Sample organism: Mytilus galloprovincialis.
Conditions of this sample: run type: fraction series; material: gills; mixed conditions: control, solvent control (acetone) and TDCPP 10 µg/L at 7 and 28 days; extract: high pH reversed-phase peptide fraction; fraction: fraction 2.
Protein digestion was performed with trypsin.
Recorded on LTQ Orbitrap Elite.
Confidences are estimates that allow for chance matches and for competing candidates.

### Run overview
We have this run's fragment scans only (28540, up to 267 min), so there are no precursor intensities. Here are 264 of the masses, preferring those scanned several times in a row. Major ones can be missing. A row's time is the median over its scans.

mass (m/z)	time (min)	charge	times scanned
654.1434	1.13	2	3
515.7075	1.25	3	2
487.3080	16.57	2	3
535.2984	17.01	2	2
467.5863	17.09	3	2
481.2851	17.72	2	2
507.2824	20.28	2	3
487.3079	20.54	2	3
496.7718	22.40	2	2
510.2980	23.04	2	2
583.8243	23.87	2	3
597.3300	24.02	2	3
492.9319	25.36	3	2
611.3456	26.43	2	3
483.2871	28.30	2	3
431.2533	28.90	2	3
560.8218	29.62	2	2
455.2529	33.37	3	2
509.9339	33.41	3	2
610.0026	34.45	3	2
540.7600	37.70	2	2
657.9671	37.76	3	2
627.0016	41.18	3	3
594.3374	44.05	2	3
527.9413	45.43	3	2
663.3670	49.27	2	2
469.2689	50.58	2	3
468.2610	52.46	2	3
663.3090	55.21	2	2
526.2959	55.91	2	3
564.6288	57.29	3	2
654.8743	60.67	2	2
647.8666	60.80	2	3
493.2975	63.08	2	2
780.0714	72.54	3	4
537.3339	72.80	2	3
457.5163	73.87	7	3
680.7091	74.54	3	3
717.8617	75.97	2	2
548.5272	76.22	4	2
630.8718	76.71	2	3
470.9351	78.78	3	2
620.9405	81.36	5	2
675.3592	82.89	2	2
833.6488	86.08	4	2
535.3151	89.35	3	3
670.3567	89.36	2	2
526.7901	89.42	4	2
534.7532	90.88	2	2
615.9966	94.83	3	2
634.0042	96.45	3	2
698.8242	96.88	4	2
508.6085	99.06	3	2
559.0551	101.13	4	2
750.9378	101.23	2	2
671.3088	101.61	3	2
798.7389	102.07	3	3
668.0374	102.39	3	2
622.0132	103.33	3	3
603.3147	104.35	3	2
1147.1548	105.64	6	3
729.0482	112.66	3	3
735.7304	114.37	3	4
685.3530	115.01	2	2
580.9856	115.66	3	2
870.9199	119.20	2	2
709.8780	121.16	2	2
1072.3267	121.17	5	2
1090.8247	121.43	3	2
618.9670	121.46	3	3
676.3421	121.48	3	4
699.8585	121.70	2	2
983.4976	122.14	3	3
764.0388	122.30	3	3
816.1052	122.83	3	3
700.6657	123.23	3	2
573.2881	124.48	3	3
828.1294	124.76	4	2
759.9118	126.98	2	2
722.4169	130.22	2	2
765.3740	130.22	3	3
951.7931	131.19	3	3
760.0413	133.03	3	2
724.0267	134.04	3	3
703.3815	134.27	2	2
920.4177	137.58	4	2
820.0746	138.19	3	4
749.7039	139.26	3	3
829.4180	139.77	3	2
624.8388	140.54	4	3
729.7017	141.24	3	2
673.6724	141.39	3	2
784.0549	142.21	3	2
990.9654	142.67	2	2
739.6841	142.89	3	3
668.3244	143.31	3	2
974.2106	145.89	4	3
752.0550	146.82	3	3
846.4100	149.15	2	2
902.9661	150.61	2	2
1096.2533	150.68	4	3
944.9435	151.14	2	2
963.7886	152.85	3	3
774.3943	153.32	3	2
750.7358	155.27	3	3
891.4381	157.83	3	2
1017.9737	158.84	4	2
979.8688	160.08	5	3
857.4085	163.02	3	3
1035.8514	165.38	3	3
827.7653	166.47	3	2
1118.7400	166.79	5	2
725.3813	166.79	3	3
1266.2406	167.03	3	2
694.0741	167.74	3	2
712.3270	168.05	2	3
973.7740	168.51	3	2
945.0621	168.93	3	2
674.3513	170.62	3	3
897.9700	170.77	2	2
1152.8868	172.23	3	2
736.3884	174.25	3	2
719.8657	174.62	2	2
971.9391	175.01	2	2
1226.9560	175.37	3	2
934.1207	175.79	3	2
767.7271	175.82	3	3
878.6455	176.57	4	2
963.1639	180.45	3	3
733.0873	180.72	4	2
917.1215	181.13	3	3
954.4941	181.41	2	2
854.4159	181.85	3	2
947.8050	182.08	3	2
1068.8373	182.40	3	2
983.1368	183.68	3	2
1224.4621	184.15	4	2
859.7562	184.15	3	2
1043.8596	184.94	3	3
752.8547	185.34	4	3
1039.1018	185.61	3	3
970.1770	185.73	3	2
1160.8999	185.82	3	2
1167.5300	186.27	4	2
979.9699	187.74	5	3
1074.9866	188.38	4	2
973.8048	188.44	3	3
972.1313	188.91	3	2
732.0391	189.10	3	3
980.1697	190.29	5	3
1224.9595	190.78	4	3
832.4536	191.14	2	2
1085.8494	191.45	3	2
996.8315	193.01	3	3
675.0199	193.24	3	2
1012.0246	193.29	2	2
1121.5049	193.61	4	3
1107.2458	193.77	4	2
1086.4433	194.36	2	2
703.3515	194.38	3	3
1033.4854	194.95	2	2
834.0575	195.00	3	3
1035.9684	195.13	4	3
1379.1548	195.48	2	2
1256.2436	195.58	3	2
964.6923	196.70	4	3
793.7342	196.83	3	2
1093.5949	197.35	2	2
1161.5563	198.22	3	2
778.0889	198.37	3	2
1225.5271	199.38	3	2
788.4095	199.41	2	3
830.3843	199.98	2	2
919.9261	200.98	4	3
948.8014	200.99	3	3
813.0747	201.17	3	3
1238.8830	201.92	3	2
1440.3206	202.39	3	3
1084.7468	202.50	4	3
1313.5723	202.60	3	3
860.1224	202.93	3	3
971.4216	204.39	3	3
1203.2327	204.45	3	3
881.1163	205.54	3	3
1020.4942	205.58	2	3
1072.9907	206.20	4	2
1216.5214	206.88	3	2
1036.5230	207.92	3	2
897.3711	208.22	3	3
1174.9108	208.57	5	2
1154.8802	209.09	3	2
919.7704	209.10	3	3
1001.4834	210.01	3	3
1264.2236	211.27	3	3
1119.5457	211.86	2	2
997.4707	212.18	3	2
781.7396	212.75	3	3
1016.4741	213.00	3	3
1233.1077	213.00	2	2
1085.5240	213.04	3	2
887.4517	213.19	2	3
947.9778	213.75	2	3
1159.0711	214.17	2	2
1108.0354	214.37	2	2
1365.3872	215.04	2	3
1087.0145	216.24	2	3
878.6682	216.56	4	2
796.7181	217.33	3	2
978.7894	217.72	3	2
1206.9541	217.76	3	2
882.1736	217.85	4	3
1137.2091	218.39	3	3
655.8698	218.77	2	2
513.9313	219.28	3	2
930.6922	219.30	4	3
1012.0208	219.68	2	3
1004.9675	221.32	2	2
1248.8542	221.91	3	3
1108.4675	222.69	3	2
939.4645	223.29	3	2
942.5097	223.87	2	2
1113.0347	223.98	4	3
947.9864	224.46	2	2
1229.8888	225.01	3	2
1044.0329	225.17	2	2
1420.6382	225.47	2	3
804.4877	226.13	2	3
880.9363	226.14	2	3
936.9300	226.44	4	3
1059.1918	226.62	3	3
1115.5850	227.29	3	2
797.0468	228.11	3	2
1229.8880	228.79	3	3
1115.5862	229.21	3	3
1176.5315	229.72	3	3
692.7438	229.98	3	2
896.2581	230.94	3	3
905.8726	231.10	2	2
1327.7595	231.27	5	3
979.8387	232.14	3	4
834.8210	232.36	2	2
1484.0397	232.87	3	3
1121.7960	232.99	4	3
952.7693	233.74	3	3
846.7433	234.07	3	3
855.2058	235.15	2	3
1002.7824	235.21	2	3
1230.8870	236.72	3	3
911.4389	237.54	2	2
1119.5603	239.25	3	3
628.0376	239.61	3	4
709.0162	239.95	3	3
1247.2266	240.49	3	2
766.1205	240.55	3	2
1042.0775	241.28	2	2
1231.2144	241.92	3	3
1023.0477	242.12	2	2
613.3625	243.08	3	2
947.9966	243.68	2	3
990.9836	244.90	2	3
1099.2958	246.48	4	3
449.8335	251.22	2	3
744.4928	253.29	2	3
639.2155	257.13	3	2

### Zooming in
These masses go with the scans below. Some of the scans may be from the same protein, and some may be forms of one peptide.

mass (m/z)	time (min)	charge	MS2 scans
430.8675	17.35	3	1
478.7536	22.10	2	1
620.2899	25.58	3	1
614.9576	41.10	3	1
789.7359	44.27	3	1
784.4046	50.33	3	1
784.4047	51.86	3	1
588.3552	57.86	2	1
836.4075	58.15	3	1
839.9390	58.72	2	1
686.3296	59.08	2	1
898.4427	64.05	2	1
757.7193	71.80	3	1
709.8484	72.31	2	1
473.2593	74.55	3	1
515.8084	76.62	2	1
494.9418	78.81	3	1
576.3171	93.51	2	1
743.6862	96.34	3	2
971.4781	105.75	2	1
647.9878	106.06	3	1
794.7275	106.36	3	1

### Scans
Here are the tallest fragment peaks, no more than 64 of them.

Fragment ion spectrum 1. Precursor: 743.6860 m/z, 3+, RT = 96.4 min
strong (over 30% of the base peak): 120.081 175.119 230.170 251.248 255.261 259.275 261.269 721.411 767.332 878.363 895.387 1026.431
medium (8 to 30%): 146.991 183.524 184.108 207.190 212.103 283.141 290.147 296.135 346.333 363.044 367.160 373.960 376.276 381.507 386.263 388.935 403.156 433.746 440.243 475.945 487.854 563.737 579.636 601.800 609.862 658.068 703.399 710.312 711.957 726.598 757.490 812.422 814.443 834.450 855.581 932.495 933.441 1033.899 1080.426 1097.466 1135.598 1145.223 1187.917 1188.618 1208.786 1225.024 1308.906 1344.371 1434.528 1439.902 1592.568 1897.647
Shortlist:
- ESFK(+229.16)PNAEAMQGGSFEDR | 99%
Matched peaks:
230.170: cleaved tag
767.332: y7
1026.431: y9
120.081: immonium F
721.411: b4
175.119: y1
895.387: y8
878.363: y8-NH3
283.141: internal PNA
1097.466: y10
932.495: b6
703.399: b4-H2O
710.312: y6
1080.426: y10-NH3
290.147: y2
933.441: y15++

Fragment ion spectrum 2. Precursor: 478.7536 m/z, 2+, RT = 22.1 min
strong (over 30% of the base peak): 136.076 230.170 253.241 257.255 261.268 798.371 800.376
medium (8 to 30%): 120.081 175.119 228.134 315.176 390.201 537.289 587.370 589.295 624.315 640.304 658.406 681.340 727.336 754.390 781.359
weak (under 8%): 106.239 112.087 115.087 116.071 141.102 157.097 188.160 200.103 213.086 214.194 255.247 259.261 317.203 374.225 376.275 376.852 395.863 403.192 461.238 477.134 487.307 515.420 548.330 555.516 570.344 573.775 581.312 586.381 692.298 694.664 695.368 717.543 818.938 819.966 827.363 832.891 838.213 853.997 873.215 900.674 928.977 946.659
Shortlist:
- (+229.16)-SGYSGTR | 70%
Matched peaks:
230.170: cleaved tag
136.076: immonium Y
175.119: y1
681.340: b5
315.176: y3-H2O
537.289: b3
640.304: y6
624.315: b4
317.203: b1
374.225: b2
112.087: immonium R-NH3
403.192: y4-NH3

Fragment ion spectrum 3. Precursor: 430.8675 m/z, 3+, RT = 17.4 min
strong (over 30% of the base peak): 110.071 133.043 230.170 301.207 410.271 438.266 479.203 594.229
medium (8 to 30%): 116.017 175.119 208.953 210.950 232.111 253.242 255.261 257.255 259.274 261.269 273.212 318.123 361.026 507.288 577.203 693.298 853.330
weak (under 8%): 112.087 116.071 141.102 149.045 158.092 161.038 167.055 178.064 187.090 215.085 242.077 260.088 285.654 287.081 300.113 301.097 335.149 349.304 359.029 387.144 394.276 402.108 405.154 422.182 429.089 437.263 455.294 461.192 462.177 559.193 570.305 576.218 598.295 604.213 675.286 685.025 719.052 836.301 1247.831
Shortlist:
- (+229.16)-AHC(+57.02)VDGSC(+57.02)R | 99%
Matched peaks:
438.266: b2
301.207: b1
133.043: immonium C(cam)
479.203: y4
594.229: y5
110.071: immonium H
410.271: a2
230.170: cleaved tag
273.212: a1
693.298: y6
318.123: y2-NH3
175.119: y1
853.330: y7
577.203: y5-NH3
158.092: y1-NH3
405.154: y3-NH3
598.295: b3
335.149: y2
570.305: a3
422.182: y3
675.286: y6-H2O
462.177: y4-NH3
576.218: y5-H2O
112.087: immonium R-NH3
242.077: internal DGS-H2O
461.192: y4-H2O
260.088: internal DGS
836.301: y7-NH3

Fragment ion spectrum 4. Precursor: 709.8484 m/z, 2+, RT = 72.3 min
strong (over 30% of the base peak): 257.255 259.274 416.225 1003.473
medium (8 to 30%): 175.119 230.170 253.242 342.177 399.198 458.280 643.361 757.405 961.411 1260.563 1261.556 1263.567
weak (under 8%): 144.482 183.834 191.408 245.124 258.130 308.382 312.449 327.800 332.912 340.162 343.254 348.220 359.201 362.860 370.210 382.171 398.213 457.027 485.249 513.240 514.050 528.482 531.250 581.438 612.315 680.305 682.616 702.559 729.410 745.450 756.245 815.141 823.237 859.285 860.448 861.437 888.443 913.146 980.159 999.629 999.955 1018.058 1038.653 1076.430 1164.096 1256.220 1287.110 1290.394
Shortlist:
- (+229.16)-LDANNMN(+0.98)GPSR | 99%
Matched peaks:
416.225: y4
1003.473: b7
230.170: cleaved tag
757.405: b5
458.280: b2
399.198: y4-NH3
961.411: y9
643.361: b4
342.177: y3-NH3
175.119: y1
343.254: b1
888.443: b6
1076.430: y10
860.448: a6
531.250: y5
729.410: a5
359.201: y3
513.240: y5-H2O
245.124: y2-NH3
398.213: y4-H2O

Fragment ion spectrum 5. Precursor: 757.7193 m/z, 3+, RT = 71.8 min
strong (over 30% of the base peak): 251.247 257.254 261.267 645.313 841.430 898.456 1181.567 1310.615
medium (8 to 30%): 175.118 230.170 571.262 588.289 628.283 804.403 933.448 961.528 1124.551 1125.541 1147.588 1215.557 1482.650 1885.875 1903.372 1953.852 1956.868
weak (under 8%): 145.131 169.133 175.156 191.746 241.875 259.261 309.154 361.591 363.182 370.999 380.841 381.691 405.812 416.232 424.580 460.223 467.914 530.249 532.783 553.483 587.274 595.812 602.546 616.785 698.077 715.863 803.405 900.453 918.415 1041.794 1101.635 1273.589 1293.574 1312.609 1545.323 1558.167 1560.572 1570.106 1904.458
Shortlist: none found

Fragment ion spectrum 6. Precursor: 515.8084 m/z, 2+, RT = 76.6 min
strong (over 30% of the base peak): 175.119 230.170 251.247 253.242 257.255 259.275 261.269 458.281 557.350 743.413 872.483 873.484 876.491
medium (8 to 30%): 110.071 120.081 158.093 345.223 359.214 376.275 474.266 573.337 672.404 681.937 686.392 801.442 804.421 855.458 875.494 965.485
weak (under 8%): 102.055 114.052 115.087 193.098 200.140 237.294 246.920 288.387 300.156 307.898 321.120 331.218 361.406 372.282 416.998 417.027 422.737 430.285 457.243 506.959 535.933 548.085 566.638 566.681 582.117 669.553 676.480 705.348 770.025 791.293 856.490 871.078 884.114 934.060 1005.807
Shortlist:
- (+229.16)-EVVEGLR | 85%
Matched peaks:
175.119: y1
743.413: b5
230.170: cleaved tag
557.350: b3
458.281: b2
686.392: b4
345.223: y3
359.214: b1
672.404: y6
158.093: y1-NH3
573.337: y5
474.266: y4
102.055: immonium E
856.490: b6
430.285: a2
457.243: y4-NH3
331.218: a1
300.156: internal EGL

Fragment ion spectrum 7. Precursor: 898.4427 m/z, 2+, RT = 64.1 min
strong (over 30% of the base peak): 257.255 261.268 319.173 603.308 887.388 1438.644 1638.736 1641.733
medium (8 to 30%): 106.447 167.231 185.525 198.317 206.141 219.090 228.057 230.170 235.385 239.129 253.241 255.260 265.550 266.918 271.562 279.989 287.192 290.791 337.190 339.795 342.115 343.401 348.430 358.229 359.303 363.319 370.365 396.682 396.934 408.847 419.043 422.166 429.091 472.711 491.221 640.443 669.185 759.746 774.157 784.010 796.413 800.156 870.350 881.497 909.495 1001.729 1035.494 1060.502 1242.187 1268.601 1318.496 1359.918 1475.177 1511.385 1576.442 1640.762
Shortlist:
- (+229.16)-GAP(+15.99)GPNGIP(+15.99)GPEGDSGR | 35%
Matched peaks:
887.388: y9
1438.644: y15
319.173: y3
358.229: b2
909.495: b8
870.350: y9-NH3
796.413: b7
491.221: y5
1268.601: y13
230.170: cleaved tag
287.192: b1

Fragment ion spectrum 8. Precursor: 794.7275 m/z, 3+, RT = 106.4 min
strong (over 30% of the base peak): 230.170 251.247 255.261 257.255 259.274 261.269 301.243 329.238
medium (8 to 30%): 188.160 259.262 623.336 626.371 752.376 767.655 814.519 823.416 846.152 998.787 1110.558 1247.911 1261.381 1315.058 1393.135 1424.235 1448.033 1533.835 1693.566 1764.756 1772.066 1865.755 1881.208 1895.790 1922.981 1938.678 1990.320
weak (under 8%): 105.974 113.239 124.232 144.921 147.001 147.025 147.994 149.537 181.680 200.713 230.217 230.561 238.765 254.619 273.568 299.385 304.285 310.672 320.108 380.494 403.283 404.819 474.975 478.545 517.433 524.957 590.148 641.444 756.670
Shortlist: no confident match

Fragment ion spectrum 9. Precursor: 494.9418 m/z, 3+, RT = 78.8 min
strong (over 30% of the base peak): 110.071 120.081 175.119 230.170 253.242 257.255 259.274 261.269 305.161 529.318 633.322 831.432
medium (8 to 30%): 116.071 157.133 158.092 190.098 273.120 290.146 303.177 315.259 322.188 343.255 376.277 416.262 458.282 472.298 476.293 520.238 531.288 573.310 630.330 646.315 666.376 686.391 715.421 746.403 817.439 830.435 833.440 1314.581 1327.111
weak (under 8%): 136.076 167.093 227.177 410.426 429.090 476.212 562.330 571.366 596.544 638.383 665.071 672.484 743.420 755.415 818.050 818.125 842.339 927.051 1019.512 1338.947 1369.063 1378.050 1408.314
Shortlist:
- (+229.16)-IEGHAILTEDR | 99%
Matched peaks:
110.071: immonium H
529.318: b3
175.119: y1
230.170: cleaved tag
633.322: y5
817.439: y7
746.403: y6
343.255: b1
158.092: y1-NH3
315.259: a1
290.146: y2
472.298: b2
520.238: y4
666.376: b4
322.188: internal HAI
273.120: y2-NH3
638.383: a4

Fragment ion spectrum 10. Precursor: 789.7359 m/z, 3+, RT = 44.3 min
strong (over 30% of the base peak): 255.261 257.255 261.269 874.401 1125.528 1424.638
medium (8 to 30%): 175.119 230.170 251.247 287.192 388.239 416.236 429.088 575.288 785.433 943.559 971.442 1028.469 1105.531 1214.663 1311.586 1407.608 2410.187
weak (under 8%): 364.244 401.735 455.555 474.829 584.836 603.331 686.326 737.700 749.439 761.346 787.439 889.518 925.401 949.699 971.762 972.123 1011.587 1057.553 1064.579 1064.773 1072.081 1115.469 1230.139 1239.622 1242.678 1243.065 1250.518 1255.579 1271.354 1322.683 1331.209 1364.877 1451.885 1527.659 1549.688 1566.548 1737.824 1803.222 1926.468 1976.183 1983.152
Shortlist:
- (+229.16)-GEP(+15.99)GK(+229.16)P(+15.99)GEPGPP(+15.99)GEAGNTGR | 75%
Matched peaks:
1125.528: y12
1424.638: y15
874.401: y9
230.170: cleaved tag
416.236: b2
175.119: y1
1028.469: y11
287.192: b1
971.442: y10
943.559: b5
575.288: y6
1311.586: y14
388.239: a2
1407.608: y15-NH3
761.346: y8
1322.683: b9-NH3
1242.678: b8
686.326: y7-H2O

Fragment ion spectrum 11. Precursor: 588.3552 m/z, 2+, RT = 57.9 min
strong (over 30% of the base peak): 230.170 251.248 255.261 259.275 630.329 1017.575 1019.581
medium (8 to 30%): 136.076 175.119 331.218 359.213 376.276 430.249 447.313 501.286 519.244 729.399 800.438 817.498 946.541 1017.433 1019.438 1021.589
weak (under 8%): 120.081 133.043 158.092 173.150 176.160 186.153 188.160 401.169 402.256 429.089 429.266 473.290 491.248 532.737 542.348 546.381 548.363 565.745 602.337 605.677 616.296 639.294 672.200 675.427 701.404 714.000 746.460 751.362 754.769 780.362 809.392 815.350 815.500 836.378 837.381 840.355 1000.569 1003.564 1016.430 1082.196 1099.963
Shortlist:
- (+229.16)-EAAEVAK(+229.16) | 99%
Matched peaks:
230.170: cleaved tag
630.329: b4
729.399: b5
359.213: b1
817.498: y6
800.438: b6
430.249: b2
376.276: y1
331.218: a1
501.286: b3
447.313: y2
546.381: y3
602.337: a4
675.427: y4
701.404: a5
746.460: y5
473.290: a3
402.256: a2

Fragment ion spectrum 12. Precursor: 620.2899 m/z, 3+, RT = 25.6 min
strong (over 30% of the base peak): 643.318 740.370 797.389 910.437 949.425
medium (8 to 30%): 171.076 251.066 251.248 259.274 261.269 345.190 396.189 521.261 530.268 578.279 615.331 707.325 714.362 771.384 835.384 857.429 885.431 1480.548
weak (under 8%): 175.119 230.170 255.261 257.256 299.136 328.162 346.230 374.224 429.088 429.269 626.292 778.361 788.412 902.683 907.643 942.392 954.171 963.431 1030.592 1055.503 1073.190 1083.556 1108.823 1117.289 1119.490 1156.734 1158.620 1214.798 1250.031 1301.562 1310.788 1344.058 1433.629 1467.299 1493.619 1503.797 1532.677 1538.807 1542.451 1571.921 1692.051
Shortlist:
- (+229.16)-GSM(+15.99)GEAGNP(+15.99)GPP(+15.99)GQP(+15.99)GR | 75%
Matched peaks:
643.318: y6
910.437: y9
740.370: y7
949.425: b8
797.389: y8
835.384: b7
885.431: b8-CH4SO
707.325: b5
771.384: b7-CH4SO
578.279: b4
345.190: y3
521.261: b3
171.076: internal P(+15.99)G
530.268: y5
396.189: internal PP(+15.99)GQ
714.362: b6-CH4SO
175.119: y1
328.162: y3-NH3
374.224: b2
299.136: internal P(+15.99)GQ
1055.503: b10-CH4SO
1119.490: b10
230.170: cleaved tag
626.292: y6-NH3
346.230: a2
778.361: b6

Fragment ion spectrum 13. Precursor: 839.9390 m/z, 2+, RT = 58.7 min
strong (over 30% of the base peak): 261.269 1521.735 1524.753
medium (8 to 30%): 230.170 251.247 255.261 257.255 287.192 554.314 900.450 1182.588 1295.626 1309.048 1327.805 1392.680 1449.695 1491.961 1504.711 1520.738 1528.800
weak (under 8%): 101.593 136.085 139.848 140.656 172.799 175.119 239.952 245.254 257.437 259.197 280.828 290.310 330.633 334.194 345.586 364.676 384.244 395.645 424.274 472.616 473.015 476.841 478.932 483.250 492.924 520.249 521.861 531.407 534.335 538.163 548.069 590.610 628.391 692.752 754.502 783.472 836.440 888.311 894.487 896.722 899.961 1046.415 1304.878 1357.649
Shortlist:
- (+229.16)-GPP(+15.99)GPQGPQGVTGER | 90%
Matched peaks:
1295.626: y13
1392.680: y14
900.450: y9
554.314: b4
230.170: cleaved tag
287.192: b1
1182.588: y12
836.440: b7
384.244: b2
175.119: y1
259.197: a1

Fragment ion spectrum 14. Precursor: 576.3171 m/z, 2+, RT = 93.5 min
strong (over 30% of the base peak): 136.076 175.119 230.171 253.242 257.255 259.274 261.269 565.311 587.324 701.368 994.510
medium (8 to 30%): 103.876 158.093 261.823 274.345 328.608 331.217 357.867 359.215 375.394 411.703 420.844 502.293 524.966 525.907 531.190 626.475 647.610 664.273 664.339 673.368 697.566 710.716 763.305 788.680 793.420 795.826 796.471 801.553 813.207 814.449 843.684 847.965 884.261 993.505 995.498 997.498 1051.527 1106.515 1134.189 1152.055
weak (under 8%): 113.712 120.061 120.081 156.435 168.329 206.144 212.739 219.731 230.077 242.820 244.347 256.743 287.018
Shortlist:
- (+229.16)-EIDNLYR | 50%
Matched peaks:
701.368: b4
175.119: y1
565.311: y4
587.324: b3
136.076: immonium Y
230.171: cleaved tag
814.449: b5
793.420: y6
331.217: a1
673.368: a4
158.093: y1-NH3
359.215: b1

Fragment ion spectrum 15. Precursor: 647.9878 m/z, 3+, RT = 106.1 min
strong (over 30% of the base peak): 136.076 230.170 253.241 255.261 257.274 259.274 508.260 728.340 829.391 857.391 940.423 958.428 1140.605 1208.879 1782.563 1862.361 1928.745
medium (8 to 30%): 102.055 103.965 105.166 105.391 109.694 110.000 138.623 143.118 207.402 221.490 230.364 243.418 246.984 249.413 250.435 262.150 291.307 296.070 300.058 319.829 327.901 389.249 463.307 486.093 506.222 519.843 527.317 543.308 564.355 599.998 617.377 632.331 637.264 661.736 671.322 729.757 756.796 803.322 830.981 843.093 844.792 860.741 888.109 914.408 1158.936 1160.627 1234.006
Shortlist:
- (+229.16)-YDYGETYGEATSK(+229.16) | 99%
Matched peaks:
136.076: immonium Y
857.391: b5
958.428: b6
728.340: b4
230.170: cleaved tag
829.391: a5
508.260: b2
940.423: b6-H2O
463.307: y2
671.322: b3
564.355: y3
617.377: y4-H2O
102.055: immonium E

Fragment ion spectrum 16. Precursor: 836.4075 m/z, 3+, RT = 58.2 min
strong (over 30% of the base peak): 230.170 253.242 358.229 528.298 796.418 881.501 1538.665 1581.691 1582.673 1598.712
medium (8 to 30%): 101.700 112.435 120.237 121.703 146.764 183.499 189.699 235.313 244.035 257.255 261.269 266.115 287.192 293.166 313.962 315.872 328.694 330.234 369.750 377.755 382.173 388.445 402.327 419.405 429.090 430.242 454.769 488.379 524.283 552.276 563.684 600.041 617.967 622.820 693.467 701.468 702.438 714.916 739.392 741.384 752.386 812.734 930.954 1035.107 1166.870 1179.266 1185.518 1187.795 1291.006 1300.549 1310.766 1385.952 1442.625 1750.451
Shortlist:
- (+229.16)-GAP(+15.99)GPNGIP(+15.99)GPEGDSGRNGETGPR | 35%
Matched peaks:
1581.691: y16-NH3
796.418: b7
358.229: b2
528.298: b4
1598.712: y16
230.170: cleaved tag
739.392: b6
1185.518: y12-NH3
430.242: y4
330.234: a2
552.276: internal P(+15.99)GPNGI
287.192: b1
382.173: internal P(+15.99)GPN

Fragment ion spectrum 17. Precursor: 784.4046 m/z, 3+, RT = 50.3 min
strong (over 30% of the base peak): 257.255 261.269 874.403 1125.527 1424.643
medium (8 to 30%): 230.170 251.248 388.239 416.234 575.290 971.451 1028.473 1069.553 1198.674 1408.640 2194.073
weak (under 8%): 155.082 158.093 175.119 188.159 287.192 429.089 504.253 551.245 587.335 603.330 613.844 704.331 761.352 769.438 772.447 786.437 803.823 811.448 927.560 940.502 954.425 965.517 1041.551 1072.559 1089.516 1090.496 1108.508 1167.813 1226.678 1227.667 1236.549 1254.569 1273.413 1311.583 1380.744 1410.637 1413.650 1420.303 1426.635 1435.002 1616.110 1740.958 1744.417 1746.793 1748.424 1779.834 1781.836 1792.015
Shortlist:
- (+229.16)-GEPGK(+229.16)P(+15.99)GEPGPP(+15.99)GEAGNTGR | 80%
- (+229.16)-GEP(+15.99)GK(+229.16)PGEPGPP(+15.99)GEAGNTGR | 10%
These differ only in where the modification sits.
Matched peaks for the leading candidate:
1125.527: y12
1424.643: y15
874.403: y9
230.170: cleaved tag
971.451: y10
416.234: b2
1028.473: y11
575.290: y6
388.239: a2
1198.674: a8
954.425: y10-NH3
1108.508: y12-NH3
1226.678: b8
175.119: y1
1311.583: y14
811.448: internal PGK(+229.16)P(+15.99)GE
158.093: y1-NH3
287.192: b1
1380.744: b10
504.253: y5
927.560: b5
1236.549: y13-H2O
761.352: y8
704.331: y7
1254.569: y13
155.082: internal PG
551.245: internal P(+15.99)GEPGP
613.844: b8++

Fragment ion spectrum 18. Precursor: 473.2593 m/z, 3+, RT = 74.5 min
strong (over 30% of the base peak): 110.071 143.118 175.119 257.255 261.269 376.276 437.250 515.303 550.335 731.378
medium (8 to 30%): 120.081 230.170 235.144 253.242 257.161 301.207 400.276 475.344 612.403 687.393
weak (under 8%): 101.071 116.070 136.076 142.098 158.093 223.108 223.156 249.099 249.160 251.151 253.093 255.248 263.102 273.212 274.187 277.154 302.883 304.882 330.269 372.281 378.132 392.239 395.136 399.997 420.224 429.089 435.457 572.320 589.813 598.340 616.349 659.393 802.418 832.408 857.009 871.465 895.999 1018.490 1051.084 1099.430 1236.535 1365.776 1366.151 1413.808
Shortlist:
- (+229.16)-AVDTDHIYVR | 99%
Matched peaks:
110.071: immonium H
731.378: b5
550.335: y4
437.250: y3
515.303: b3
175.119: y1
230.170: cleaved tag
687.393: y5
301.207: b1
400.276: b2
257.161: y2-NH3
616.349: b4
223.156: internal HI-CO
273.212: a1
158.093: y1-NH3
136.076: immonium Y
253.093: internal DH
420.224: y3-NH3
802.418: y6
1018.490: y8
277.154: internal IY
598.340: b4-H2O
251.151: internal HI
274.187: y2
372.281: a2
249.160: internal IY-CO

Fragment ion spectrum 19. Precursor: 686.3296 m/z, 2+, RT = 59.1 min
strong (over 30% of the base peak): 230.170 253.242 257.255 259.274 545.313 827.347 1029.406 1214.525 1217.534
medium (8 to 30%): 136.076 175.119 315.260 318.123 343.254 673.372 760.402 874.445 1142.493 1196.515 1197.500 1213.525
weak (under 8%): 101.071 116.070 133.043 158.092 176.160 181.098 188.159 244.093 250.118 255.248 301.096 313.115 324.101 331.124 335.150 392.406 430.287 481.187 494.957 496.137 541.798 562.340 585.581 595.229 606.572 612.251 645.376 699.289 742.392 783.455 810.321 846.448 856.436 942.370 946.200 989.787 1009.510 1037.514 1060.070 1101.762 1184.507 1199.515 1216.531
Shortlist:
- (+229.16)-LSDQSNYC(+57.02)R | 99%
Matched peaks:
827.347: y6
230.170: cleaved tag
1029.406: y8
545.313: b3
874.445: b6
136.076: immonium Y
760.402: b5
175.119: y1
673.372: b4
318.123: y2-NH3
315.260: a1
343.254: b1
810.321: y6-NH3
595.229: y4-NH3
1009.510: a7
133.043: immonium C(cam)
481.187: y3-NH3
1037.514: b7
846.448: a6
158.092: y1-NH3
645.376: a4
331.124: internal SDQ
856.436: b6-H2O
430.287: b2
742.392: b5-H2O
699.289: y5
942.370: y7
313.115: internal SDQ-H2O
101.071: immonium Q
335.150: y2
612.251: y4

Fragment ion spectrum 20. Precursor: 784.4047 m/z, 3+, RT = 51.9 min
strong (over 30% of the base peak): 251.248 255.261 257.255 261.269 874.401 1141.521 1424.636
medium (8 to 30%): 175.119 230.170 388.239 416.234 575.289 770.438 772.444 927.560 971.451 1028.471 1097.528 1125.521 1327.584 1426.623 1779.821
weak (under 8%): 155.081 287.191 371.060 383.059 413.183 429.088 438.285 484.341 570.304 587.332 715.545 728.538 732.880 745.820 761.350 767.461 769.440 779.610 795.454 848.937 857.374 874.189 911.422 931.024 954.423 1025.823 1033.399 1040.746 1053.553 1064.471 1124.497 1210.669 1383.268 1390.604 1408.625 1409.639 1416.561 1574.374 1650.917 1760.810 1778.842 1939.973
Shortlist:
- (+229.16)-GEPGK(+229.16)PGEP(+15.99)GPP(+15.99)GEAGNTGR | 75%
Matched peaks:
1424.636: y15
1141.521: y12
874.401: y9
230.170: cleaved tag
416.234: b2
971.451: y10
388.239: a2
1028.471: y11
575.289: y6
1327.584: y14
927.560: b5
175.119: y1
761.350: y8
1210.669: b8
1124.497: y12-NH3
287.191: b1
954.423: y10-NH3
795.454: internal PGK(+229.16)PGE
857.374: y9-NH3
570.304: b4
155.081: internal PG

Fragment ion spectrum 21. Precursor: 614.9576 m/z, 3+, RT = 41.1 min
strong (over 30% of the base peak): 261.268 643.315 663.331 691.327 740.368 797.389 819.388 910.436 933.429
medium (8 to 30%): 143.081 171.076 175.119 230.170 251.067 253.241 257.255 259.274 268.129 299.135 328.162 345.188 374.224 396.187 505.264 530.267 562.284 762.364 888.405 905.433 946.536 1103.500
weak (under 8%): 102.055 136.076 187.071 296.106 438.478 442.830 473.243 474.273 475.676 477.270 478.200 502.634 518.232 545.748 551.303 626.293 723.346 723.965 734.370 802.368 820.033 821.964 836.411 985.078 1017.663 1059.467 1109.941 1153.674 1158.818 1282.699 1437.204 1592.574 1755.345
Shortlist:
- (+229.16)-GSMGEAGNP(+15.99)GPP(+15.99)GQP(+15.99)GR | 75%
Matched peaks:
643.315: y6
691.327: b5
740.368: y7
910.436: y9
933.429: b8
819.388: b7
797.389: y8
663.331: a5
562.284: b4
345.188: y3
762.364: b6
171.076: internal P(+15.99)G
530.267: y5
905.433: a8
396.187: internal PP(+15.99)GQ
328.162: y3-NH3
143.081: internal P(+15.99)G-CO
505.264: b3
1103.500: b10
374.224: b2
299.135: internal P(+15.99)GQ
230.170: cleaved tag
268.129: internal P(+15.99)GP
175.119: y1
723.346: y7-NH3
477.270: a3
102.055: immonium E
187.071: internal GE
626.293: y6-NH3
734.370: a6
473.243: y4

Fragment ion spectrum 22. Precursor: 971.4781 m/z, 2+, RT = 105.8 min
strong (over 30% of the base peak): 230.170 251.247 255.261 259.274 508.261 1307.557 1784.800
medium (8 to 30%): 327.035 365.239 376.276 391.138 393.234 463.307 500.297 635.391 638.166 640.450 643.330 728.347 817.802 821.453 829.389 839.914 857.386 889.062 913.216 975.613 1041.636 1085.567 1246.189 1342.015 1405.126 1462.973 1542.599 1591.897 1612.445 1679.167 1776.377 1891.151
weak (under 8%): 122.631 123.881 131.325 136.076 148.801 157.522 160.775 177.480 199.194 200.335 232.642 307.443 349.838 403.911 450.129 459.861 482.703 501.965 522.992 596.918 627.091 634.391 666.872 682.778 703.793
Same neutral mass as scan 15, in a different charge state and at about the same time. The peaks in common include that scan's b2, b4, b5 and y2.
Shortlist:
- (+229.16)-YDYGETYGEATSK(+229.16) | 99%
Matched peaks:
230.170: cleaved tag
1307.557: b9
508.261: b2
821.453: y6
857.386: b5
635.391: y4
728.347: b4
829.389: a5
1085.567: y8
393.234: b1
376.276: y1
463.307: y2
365.239: a1
643.330: a3
136.076: immonium Y

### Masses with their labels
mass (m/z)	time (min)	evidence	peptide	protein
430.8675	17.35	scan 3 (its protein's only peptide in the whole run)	(+229.16)-AHC(+57.02)VDGSC(+57.02)R	Serine protease B (A0A0H3W754) (rests on one peptide)
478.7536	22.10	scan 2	(+229.16)-SGYSGTR (uncertain)	Uncharacterized protein (A0A8B6HRU8), if the peptide is right
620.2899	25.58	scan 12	(+229.16)-GSM(+15.99)GEAGNP(+15.99)GPP(+15.99)GQP(+15.99)GR (uncertain)	Collagen, type II, alpha (A0A8B6FD83), if the peptide is right
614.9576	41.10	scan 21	(+229.16)-GSMGEAGNP(+15.99)GPP(+15.99)GQP(+15.99)GR (uncertain)	Collagen, type II, alpha (A0A8B6FD83), if the peptide is right
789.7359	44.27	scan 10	(+229.16)-GEP(+15.99)GK(+229.16)P(+15.99)GEPGPP(+15.99)GEAGNTGR (uncertain)	Collagen, type II, alpha (A0A8B6FD83), if the peptide is right
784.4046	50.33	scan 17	(+229.16)-GEPGK(+229.16)P(+15.99)GEPGPP(+15.99)GEAGNTGR (site uncertain)	Collagen, type II, alpha (A0A8B6FD83)
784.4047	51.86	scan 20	(+229.16)-GEPGK(+229.16)PGEP(+15.99)GPP(+15.99)GEAGNTGR (uncertain)	Collagen, type II, alpha (A0A8B6FD83), if the peptide is right
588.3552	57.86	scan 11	(+229.16)-EAAEVAK(+229.16)	Dynein heavy chain 1, cytosolic (A0A8B6BRE7)
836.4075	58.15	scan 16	(+229.16)-GAP(+15.99)GPNGIP(+15.99)GPEGDSGRNGETGPR (only a guess)	Collagen, type II, alpha (A0A8B6FD83), if the peptide is right
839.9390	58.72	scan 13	(+229.16)-GPP(+15.99)GPQGPQGVTGER	Collagen, type II, alpha (A0A8B6FD83)
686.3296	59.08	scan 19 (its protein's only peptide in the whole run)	(+229.16)-LSDQSNYC(+57.02)R	Plasminogen (A0A8B6E894) (rests on one peptide)
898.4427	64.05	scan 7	(+229.16)-GAP(+15.99)GPNGIP(+15.99)GPEGDSGR (only a guess)	Collagen, type II, alpha (A0A8B6FD83), if the peptide is right
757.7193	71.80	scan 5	unknown	-
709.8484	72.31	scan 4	(+229.16)-LDANNMN(+0.98)GPSR	Polypyrimidine tract-binding protein 1 (A0A8B6BKT4)
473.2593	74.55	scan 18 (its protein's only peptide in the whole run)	(+229.16)-AVDTDHIYVR	Uncharacterized protein (A0A8B6DNQ8) (rests on one peptide)
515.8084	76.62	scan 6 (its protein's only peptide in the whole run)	(+229.16)-EVVEGLR	TIR domain-containing protein (A0A8B6DY63) (rests on one peptide)
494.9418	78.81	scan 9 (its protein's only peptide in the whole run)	(+229.16)-IEGHAILTEDR	Glutathione reductase (A0A8B6DU33) (rests on one peptide)
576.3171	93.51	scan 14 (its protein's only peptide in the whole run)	(+229.16)-EIDNLYR (uncertain)	Centrosomal protein CEP290 (A0A8B6BZW1), if the peptide is right (rests on one peptide)
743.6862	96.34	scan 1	ESFK(+229.16)PNAEAMQGGSFEDR	Uncharacterized protein (A0A8B6H4Z9)
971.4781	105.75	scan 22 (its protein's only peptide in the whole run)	(+229.16)-YDYGETYGEATSK(+229.16)	Ciliary microtubule inner protein 2C (A0A8B6CXZ8) (rests on one peptide)
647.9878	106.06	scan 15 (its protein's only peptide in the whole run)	(+229.16)-YDYGETYGEATSK(+229.16)	Ciliary microtubule inner protein 2C (A0A8B6CXZ8) (rests on one peptide)
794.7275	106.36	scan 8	unknown	-

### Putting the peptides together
- Scans 13 and 17: 2 peptides of Collagen, type II, alpha (MGAL_10B034337, A0A8B6FD83). These scans cover residues 645-664 and 1071-1085 of its 1436 residues. Scans 7, 10, 12, 16, 20 and 21 may belong here too.